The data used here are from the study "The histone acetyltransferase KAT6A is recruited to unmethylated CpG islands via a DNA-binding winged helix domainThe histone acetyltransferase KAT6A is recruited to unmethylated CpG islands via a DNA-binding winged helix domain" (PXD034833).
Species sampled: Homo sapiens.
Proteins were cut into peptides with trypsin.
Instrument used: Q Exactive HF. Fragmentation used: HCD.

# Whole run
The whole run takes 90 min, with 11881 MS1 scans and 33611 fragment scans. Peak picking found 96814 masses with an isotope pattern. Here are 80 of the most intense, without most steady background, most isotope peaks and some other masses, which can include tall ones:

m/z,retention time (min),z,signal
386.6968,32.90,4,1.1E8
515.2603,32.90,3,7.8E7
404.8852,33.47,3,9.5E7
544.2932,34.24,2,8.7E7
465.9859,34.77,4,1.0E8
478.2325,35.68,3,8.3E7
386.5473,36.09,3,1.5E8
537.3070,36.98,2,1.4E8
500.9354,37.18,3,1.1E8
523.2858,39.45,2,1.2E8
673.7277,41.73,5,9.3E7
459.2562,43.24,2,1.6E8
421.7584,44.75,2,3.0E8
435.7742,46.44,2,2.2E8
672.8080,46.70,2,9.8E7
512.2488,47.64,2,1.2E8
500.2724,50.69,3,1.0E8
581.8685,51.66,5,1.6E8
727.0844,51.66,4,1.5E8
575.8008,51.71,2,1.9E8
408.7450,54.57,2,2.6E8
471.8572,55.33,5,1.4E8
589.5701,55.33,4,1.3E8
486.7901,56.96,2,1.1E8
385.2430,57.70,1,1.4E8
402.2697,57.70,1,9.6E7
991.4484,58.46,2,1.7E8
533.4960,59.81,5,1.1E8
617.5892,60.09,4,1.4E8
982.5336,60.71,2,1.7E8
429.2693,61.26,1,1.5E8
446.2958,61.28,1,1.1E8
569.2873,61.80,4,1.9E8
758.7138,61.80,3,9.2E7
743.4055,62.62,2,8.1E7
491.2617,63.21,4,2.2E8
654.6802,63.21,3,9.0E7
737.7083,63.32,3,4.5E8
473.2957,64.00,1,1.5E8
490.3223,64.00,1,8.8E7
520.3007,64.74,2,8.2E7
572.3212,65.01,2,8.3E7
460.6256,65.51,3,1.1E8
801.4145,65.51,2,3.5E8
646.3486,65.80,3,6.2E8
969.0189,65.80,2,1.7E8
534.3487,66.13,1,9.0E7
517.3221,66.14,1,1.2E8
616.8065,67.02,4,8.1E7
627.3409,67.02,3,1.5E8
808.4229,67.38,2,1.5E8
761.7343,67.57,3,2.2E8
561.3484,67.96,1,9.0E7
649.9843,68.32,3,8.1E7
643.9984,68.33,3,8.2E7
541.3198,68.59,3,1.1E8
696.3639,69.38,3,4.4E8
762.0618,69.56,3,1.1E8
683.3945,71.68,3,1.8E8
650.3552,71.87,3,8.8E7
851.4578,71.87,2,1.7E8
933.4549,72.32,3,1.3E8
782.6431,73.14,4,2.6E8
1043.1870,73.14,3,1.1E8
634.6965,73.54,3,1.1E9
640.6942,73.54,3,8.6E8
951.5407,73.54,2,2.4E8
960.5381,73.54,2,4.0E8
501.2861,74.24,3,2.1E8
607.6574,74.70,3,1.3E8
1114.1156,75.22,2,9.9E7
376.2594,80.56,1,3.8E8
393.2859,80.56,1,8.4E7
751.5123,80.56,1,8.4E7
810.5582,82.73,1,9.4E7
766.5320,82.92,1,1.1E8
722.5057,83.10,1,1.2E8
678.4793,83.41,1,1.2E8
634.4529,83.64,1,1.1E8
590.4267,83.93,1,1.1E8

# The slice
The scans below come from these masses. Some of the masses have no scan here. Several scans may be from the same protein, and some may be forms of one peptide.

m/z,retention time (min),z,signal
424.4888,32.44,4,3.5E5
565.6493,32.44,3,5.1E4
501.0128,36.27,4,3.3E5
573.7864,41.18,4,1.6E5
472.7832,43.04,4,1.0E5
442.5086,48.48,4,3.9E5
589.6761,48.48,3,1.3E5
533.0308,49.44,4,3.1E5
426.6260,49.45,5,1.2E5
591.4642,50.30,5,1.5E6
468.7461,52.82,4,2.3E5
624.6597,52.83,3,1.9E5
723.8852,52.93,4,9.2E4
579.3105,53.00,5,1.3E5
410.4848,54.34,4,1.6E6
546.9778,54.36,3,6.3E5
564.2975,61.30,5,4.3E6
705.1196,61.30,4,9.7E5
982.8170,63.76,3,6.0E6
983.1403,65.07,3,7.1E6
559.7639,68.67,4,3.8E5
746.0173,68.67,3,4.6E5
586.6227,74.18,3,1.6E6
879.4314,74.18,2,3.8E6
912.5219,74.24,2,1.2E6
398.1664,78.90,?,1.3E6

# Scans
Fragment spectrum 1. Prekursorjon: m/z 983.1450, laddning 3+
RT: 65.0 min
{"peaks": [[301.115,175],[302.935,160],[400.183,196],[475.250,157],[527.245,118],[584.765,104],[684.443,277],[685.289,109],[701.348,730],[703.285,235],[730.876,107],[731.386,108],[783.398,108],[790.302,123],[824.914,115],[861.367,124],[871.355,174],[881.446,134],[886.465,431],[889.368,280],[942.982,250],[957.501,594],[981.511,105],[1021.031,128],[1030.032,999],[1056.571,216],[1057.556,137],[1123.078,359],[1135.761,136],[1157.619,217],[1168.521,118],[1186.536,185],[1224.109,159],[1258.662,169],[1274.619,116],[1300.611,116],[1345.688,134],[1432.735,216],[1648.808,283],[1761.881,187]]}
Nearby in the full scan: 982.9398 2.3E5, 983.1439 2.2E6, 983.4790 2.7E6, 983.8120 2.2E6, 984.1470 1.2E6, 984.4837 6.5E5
Matches:
* VGAGDTSDWPTVLSESSTTVAGKPEKGN[+0.9840]GV | fairly confident, 90%
What each peak is:
mz,ion
301.115,internal-GAGD
400.183,b5
475.250,y5
527.245,internal-PEKGN[+0.9840]
685.289,b8-18
701.348,y7
703.285,b8
824.914,y17^2+
871.355,b9-18
881.446,y18^2+
886.465,y9
889.368,b9
957.501,y10
981.511,y20^2+
1021.031,y21-18^2+
1030.032,y21^2+
1056.571,y11
1123.078,y22^2+
1157.619,y12
1168.521,b12-18
1186.536,b12
1224.109,y24^2+
1258.662,y13
1274.619,y25^2+
1345.688,y14
1432.735,y15
1648.808,y17
1761.881,y18

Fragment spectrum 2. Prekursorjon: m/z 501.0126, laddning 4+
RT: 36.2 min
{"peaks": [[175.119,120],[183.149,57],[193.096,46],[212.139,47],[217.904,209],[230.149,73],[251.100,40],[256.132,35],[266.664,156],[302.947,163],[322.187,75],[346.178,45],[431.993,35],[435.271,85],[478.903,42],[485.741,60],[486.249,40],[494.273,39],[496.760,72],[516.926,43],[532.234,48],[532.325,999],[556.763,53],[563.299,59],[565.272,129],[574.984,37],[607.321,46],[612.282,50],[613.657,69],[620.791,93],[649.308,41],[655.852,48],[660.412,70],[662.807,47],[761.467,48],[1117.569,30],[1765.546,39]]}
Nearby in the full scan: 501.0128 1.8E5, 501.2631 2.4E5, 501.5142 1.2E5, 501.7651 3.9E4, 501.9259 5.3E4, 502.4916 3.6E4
Matches:
* YDRKQSGYGGQTKPIFR | confident, 99%
What each peak is:
mz,ion
175.119,y1
212.139,internal-TK-18
230.149,internal-TK
251.100,a2
266.664,y4^2+
322.187,y2
346.178,b5^2+
435.271,y3
496.760,precursor-17^4+
532.325,y4
556.763,b10^2+
563.299,b4
574.984,y15^3+
612.282,b11-17^2+
620.791,b11^2+
655.852,y12^2+
660.412,y5
662.807,b12-17^2+
761.467,y6

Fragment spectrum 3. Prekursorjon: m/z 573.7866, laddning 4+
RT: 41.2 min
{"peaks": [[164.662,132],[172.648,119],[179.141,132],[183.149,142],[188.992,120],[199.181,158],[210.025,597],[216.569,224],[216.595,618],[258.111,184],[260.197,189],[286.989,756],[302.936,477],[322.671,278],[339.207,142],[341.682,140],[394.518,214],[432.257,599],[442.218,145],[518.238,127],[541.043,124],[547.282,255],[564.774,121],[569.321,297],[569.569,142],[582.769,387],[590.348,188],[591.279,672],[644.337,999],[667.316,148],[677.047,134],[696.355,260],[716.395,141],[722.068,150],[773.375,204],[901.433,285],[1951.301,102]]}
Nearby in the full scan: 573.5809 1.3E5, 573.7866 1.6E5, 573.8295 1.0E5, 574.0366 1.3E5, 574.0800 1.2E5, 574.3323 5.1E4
Matches:
* GPRPSGDKEEQPLQEPDSGLR | fairly confident, 90%
What each peak is:
mz,ion
322.671,y6^2+
394.518,b11^3+
432.257,y4
442.218,y8-18^2+
518.238,b10-18^2+
547.282,y5
582.769,b11-17^2+
591.279,b11^2+
644.337,y6
667.316,b7
696.355,b13^2+
773.375,y7
901.433,y8

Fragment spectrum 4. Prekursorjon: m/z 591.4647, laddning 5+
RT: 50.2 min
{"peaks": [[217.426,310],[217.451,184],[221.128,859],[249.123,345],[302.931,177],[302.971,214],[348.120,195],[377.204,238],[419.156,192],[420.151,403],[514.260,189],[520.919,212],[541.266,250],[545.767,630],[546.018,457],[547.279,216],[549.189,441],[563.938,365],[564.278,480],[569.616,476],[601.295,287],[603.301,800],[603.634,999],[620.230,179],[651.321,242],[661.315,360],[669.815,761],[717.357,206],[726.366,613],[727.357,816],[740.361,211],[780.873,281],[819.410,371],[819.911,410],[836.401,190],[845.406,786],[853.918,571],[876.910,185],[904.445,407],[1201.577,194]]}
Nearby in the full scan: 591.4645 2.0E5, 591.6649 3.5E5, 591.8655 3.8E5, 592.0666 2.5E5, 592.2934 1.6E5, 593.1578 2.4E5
Matches: no reliable match

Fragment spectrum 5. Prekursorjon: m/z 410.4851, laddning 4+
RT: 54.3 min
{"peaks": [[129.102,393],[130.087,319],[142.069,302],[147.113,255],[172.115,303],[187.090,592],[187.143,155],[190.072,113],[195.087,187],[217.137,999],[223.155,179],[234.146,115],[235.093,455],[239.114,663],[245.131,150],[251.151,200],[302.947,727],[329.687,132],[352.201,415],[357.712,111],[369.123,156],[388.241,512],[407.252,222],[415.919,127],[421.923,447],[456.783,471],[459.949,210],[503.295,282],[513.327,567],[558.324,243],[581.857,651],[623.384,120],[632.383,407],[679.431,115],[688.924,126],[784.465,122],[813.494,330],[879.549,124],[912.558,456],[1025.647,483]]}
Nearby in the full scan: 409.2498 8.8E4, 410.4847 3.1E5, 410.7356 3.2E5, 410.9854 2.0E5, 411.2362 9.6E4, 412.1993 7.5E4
Matches:
* MMLTHLVVRPGLGSK | confident, 99%
What each peak is:
mz,ion
129.102,y1-18
130.087,y1-17
147.113,y1
217.137,internal-ML-28
223.155,internal-HL-28
234.146,y2
235.093,a2
239.114,internal-TH
245.131,internal-ML
251.151,internal-HL
352.201,internal-LTH
357.712,y7^2+
388.241,y11^3+
407.252,y8^2+
421.923,y12^3+
456.783,y9^2+
503.295,y14^3+
513.327,y10^2+
558.324,y6
581.857,y11^2+
623.384,y12-18^2+
632.383,y12^2+
688.924,y13^2+
813.494,y8
912.558,y9
1025.647,y10

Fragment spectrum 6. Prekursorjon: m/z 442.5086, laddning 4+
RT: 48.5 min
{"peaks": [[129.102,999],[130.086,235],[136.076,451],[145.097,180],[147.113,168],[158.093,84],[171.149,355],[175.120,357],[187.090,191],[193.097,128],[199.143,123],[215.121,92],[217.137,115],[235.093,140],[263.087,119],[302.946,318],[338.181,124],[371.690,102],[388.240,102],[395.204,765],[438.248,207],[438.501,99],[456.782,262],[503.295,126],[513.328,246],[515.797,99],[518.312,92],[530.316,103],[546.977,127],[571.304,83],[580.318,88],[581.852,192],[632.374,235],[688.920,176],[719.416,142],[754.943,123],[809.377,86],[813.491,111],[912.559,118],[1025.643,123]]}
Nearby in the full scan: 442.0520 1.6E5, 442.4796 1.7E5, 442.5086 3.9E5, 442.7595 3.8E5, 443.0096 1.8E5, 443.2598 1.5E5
Against scan 5, the neutral mass is about 128.09 Da heavier. Recurring here: that scan's y9^2+, y10, y10^2+, y11^2+, y11^3+, y12^2+, y13^2+ and y14^3+.
Matches:
* KMMLTHLVVRPGLGSK | confident, 99%
What each peak is:
mz,ion
129.102,y1-18
130.086,y1-17
147.113,y1
187.090,b3-18^2+
371.690,b6^2+
388.240,y11^3+
438.248,precursor-17^4+
438.501,precursor-17^4+ isotope
456.782,y9^2+
503.295,y14^3+
513.328,y10^2+
546.977,y15^3+
581.852,y11^2+
632.374,y12^2+
688.920,y13^2+
813.491,y8
912.559,y9
1025.643,y10

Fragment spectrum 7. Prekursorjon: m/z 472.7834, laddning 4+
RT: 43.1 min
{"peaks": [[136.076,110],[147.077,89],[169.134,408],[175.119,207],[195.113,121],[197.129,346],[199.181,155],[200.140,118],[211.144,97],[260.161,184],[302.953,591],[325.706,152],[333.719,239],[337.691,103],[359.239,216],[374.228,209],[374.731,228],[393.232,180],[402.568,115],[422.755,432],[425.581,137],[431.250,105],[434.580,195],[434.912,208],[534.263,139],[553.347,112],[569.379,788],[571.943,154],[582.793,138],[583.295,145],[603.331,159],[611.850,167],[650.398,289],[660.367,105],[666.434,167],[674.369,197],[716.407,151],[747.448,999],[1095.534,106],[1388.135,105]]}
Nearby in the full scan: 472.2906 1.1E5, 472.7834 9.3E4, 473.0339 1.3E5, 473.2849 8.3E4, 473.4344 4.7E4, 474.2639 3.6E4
Matches:
* QLRNEKDKPLPPLLAR | fairly confident, 90%
What each peak is:
mz,ion
175.119,y1
333.719,y6^2+
359.239,y3
569.379,y5
603.331,b10-17^2+
611.850,b10^2+
660.367,b11^2+
666.434,y6

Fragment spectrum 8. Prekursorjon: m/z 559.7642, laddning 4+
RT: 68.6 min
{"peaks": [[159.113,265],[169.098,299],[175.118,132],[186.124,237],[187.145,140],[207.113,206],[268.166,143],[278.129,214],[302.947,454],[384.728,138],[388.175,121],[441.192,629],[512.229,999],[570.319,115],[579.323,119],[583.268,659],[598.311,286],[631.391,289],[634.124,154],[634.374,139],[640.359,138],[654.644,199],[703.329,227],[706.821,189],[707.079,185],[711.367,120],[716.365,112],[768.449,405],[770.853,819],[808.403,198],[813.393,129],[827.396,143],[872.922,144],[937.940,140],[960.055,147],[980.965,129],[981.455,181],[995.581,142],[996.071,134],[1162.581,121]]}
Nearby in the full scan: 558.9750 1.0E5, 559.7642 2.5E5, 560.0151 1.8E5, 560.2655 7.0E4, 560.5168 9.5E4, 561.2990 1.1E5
Matches:
* GAFSEEYKRLDEDLAAYCR | confident, 99%
What each peak is:
mz,ion
175.118,y1
278.129,y2
441.192,y3
512.229,y4
583.268,y5
703.329,y17^3+
770.853,b13^2+
808.403,y13^2+
827.396,b14^2+
872.922,y14^2+
980.965,y16^2+

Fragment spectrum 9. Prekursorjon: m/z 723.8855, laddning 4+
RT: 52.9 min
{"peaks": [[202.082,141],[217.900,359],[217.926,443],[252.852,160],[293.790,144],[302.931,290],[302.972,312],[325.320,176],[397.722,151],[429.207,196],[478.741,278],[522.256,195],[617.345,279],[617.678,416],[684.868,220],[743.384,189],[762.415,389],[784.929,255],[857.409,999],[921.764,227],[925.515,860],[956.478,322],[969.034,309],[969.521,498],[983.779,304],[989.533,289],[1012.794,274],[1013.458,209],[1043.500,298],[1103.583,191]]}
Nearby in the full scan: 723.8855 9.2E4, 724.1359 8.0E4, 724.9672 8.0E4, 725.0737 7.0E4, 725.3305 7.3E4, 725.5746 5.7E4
Matches:
* SVRPTDSNVSPAISIHEIGAVGATKTER | fairly confident, 90%
What each peak is:
mz,ion
202.082,internal-SN
429.207,b8^2+
478.741,b9^2+
522.256,b10^2+
617.345,y18^3+
617.678,y18^3+ isotope
684.868,y13^2+
762.415,y7
784.929,y15^2+
857.409,b8
925.515,y18^2+
956.478,b9
969.034,y19^2+
989.533,y10
1043.500,b10

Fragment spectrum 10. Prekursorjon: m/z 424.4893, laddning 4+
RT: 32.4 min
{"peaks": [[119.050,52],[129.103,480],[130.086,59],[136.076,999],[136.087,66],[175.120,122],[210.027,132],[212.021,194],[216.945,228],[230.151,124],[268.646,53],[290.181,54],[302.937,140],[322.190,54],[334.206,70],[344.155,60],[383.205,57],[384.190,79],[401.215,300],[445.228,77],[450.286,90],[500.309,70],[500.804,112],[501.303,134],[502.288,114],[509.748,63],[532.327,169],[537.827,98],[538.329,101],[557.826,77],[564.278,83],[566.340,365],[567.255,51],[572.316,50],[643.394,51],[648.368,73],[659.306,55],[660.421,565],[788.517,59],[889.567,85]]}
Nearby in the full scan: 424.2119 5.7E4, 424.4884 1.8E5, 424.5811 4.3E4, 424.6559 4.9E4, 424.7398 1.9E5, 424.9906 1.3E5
Matches:
* KQSGYGGQTKPIFRK | confident, 99%
What each peak is:
mz,ion
129.103,y1-18
130.086,y1-17
136.076,immonium Y
230.151,internal-TK
344.155,internal-GGQT
383.205,b4-18
384.190,b4-17
401.215,b4
450.286,y3
500.309,y8-18^2+
500.804,y8-17^2+
501.303,y8-17^2+ isotope
509.748,b10-17^2+
537.827,y9^2+
538.329,y9^2+ isotope
557.826,y10-17^2+
564.278,b5
566.340,y10^2+
643.394,y5-17
660.421,y5
788.517,y6
889.567,y7

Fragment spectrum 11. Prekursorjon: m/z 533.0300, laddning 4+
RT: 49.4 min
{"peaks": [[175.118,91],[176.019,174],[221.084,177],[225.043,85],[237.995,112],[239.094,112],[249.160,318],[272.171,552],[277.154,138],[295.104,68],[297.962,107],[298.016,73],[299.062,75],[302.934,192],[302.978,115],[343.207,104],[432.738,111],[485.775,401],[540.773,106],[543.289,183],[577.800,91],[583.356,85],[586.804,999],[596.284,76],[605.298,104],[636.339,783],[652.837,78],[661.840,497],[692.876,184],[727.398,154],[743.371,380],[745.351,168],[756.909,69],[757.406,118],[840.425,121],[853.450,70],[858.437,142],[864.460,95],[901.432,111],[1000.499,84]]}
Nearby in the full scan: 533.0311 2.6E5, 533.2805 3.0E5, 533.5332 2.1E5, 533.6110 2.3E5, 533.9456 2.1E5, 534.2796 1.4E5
Matches:
* EKEMVGALVSDGLDRKEPR | confident, 99%
What each peak is:
mz,ion
175.118,y1
272.171,y2
343.207,y5^2+
485.775,y8^2+
543.289,y9^2+
577.800,y10-18^2+
586.804,y10^2+
636.339,y11^2+
692.876,y12^2+
745.351,b7
756.909,y14^2+
757.406,y14^2+ isotope
840.425,b8-18
858.437,b8

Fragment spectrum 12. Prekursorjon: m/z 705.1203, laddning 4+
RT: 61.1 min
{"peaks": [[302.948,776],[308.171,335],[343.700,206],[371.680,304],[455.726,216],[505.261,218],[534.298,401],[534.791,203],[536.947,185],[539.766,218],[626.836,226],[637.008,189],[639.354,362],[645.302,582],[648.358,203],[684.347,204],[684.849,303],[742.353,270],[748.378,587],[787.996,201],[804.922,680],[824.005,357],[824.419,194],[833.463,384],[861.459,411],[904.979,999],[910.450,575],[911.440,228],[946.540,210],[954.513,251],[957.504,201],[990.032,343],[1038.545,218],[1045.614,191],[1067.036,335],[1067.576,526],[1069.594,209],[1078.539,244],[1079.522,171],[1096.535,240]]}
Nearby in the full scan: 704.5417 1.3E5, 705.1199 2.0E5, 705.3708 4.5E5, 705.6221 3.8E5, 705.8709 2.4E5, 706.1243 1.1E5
Matches:
* VRMEEPPAVSLLQDWSRHPQGTKR | fairly confident, 90%
What each peak is:
mz,ion
343.700,y6^2+
371.680,b6^2+
455.726,b8^2+
505.261,b9^2+
536.947,y13^3+
539.766,b10-18^2+
626.836,y10^2+
645.302,b5
684.347,y11^2+
684.849,y11^2+ isotope
742.353,b6
748.378,y12^2+
804.922,y13^2+
861.459,y14^2+
904.979,y15^2+
910.450,b8
911.440,b16-17^2+
954.513,y16^2+
990.032,y17^2+
1078.539,b10-18
1079.522,b10-17
1096.535,b10
Probably mixed in: AVHLANLNLVPHSVAASVTAK (3+), giving b3 308.171, b8 833.463, b9 946.540, b10 1045.614, y11 1067.576

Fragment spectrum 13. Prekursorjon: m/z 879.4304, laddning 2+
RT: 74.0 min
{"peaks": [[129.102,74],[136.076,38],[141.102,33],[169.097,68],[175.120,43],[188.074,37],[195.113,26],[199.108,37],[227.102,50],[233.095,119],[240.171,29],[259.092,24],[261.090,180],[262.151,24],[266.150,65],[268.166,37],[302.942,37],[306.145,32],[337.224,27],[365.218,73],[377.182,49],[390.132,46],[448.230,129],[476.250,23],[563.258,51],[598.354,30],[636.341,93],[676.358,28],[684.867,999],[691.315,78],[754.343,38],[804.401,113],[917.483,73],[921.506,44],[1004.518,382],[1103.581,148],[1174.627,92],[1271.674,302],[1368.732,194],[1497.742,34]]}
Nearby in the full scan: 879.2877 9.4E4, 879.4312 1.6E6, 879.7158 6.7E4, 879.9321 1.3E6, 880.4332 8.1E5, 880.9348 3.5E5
Matches:
* MEEPPAVSLLQDWSR | confident, 99%
What each peak is:
mz,ion
141.102,internal-PA-28
169.097,internal-PA
175.120,y1
195.113,internal-PP
199.108,internal-EP-28
227.102,internal-EP
233.095,a2
259.092,internal-EE
261.090,b2
262.151,y2
266.150,internal-PPA
268.166,internal-PAV
365.218,internal-PPAV
390.132,b3
448.230,y3
563.258,y4
636.341,y11^2+
676.358,y12-17^2+
684.867,y12^2+
691.315,y5
754.343,b7
804.401,y6
917.483,y7
1004.518,y8
1103.581,y9
1174.627,y10
1271.674,y11
1368.732,y12

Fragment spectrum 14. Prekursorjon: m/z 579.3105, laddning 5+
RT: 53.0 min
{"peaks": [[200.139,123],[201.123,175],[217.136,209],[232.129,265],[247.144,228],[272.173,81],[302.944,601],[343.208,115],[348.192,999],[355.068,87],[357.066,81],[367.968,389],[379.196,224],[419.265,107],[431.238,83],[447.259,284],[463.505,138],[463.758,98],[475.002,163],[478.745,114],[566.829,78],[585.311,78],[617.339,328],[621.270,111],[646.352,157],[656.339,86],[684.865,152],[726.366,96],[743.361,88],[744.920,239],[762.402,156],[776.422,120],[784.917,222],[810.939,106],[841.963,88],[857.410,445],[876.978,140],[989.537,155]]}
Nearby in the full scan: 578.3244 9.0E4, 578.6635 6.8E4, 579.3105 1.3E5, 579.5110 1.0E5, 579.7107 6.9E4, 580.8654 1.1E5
The same neutral mass as scan 9, in a different charge state and at about the same time. Recurring here: scan 9's b8, b9^2+, y7, y10, y13^2+, y15^2+ and y18^3+.
Matches:
* SVRPTDSNVSPAISIHEIGAVGATKTER | fairly confident, 90%
What each peak is:
mz,ion
343.208,b3
431.238,y8^2+
478.745,b9^2+
617.339,y18^3+
646.352,y19^3+
656.339,b6
684.865,y13^2+
743.361,b7
762.402,y7
776.422,y15-17^2+
784.917,y15^2+
857.410,b8
876.978,y17^2+
989.537,y10

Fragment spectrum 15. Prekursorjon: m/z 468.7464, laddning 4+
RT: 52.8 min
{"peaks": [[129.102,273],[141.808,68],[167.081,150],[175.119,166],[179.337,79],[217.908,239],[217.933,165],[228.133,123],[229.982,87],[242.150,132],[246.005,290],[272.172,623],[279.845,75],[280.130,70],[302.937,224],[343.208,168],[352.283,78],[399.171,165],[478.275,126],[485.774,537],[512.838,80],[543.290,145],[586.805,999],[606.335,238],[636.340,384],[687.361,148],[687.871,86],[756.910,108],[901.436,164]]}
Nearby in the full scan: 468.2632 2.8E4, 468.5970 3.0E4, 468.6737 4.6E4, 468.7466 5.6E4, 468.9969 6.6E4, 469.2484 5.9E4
Relative to scan 11, the neutral mass is about 257.13 Da lighter. Recurring here: scan 11's y1, y2, y5^2+, y8^2+, y9^2+, y10^2+, y11^2+ and y14^2+.
Matches:
* EMVGALVSDGLDRKEPR | confident, 99%
What each peak is:
mz,ion
175.119,y1
228.133,internal-VGA
242.150,internal-GAL
272.172,y2
343.208,y5^2+
399.171,b4-18
485.774,y8^2+
543.290,y9^2+
586.805,y10^2+
636.340,y11^2+
756.910,y14^2+

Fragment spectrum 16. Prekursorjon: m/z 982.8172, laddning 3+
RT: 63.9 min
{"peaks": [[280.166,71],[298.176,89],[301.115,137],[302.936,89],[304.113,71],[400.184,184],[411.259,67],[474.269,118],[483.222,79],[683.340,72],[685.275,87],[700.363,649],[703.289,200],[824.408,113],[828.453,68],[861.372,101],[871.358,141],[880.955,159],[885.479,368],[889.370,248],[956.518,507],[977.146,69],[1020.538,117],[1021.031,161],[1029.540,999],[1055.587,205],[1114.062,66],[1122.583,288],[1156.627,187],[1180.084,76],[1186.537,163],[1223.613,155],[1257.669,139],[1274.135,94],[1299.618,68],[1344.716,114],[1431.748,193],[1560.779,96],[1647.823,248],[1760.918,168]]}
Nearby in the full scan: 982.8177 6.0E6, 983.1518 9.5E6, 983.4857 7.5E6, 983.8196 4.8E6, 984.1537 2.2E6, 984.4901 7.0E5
Compared with scan 1, this peptide measures about 0.98 Da lighter. Recurring here: that scan's b5, b8, b9 and b12. Moved by the same mass: that scan's y5 to 474.269, y7 to 700.363, y9 to 885.479, y10 to 956.518, y11 to 1055.587.
Matches:
* VGAGDTSDWPTVLSESSTTVAGKPEKGNGV | confident, 99%
What each peak is:
mz,ion
280.166,internal-PTV-18
298.176,internal-PTV
301.115,internal-GAGD
304.113,internal-DTS
400.184,b5
411.259,internal-PTVL
474.269,y5
483.222,b6-18
683.340,y7-17
685.275,b8-18
700.363,y7
703.289,b8
824.408,y17^2+
828.453,y8
861.372,a9
871.358,b9-18
880.955,y18^2+
885.479,y9
889.370,b9
956.518,y10
977.146,precursor-17^3+
1020.538,y21-18^2+
1021.031,y21-17^2+
1029.540,y21^2+
1055.587,y11
1114.062,y22-17^2+
1122.583,y22^2+
1156.627,y12
1180.084,y23^2+
1186.537,b12
1223.613,y24^2+
1257.669,y13
1274.135,y25^2+
1299.618,b13
1344.716,y14
1431.748,y15
1560.779,y16
1647.823,y17
1760.918,y18

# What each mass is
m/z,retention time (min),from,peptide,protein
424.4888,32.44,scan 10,KQSGYGGQTKPIFRK,RPL36A (or a close relative)
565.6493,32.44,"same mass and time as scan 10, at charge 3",KQSGYGGQTKPIFRK,RPL36A (or a close relative)
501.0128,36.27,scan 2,YDRKQSGYGGQTKPIFR,RPL36A (or a close relative)
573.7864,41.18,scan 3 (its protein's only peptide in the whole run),GPRPSGDKEEQPLQEPDSGLR,TUSC1 (rests on one peptide)
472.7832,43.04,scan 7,QLRNEKDKPLPPLLAR,CHD3
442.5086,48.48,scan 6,KMMLTHLVVRPGLGSK,CHD3 (or a close relative)
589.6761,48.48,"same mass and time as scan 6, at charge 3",KMMLTHLVVRPGLGSK,CHD3 (or a close relative)
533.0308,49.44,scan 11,EKEMVGALVSDGLDRKEPR,CHD3
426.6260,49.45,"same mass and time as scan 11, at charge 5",EKEMVGALVSDGLDRKEPR,CHD3
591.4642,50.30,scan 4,unknown,-
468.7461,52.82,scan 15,EMVGALVSDGLDRKEPR,CHD3
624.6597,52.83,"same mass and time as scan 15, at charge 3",EMVGALVSDGLDRKEPR,CHD3
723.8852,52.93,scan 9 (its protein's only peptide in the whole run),SVRPTDSNVSPAISIHEIGAVGATKTER,PHKA1 (rests on one peptide)
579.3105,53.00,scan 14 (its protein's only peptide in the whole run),SVRPTDSNVSPAISIHEIGAVGATKTER,PHKA1 (rests on one peptide)
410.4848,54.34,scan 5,MMLTHLVVRPGLGSK,CHD3 (or a close relative)
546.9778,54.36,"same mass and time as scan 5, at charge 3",MMLTHLVVRPGLGSK,CHD3 (or a close relative)
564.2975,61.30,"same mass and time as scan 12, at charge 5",VRMEEPPAVSLLQDWSRHPQGTKR,SPINDOC
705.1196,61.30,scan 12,VRMEEPPAVSLLQDWSRHPQGTKR,SPINDOC
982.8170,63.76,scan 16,VGAGDTSDWPTVLSESSTTVAGKPEKGNGV,SPINDOC
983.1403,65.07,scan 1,VGAGDTSDWPTVLSESSTTVAGKPEKGN[+0.9840]GV,SPINDOC
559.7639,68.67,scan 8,GAFSEEYKRLDEDLAAYCR,CNP
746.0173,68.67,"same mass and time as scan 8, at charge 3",GAFSEEYKRLDEDLAAYCR,CNP
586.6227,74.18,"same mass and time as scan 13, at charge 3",MEEPPAVSLLQDWSR,SPINDOC
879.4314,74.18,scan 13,MEEPPAVSLLQDWSR,SPINDOC
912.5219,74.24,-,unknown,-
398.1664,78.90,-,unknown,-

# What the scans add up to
- Scans 1, 12, 13 and 16: 3 peptides of Spindlin interactor and repressor of chromatin-binding protein (SPINDOC, Q9BUA3). These scans cover residues 328-381 of its 381 residues.
- Scans 2 and 10: 2 peptides of Large ribosomal subunit protein eL42 (RPL36A, P83881). These scans cover residues 41-58 of its 106 residues. Each could also come from a close relative.
- Scans 5, 6, 7, 11 and 15: 5 peptides of Chromodomain-helicase-DNA-binding protein 3 (CHD3, Q12873). These scans cover residues 1201-1216, 1387-1402 and 1973-1991 of its 2000 residues. 2 of the peptides could also come from a close relative.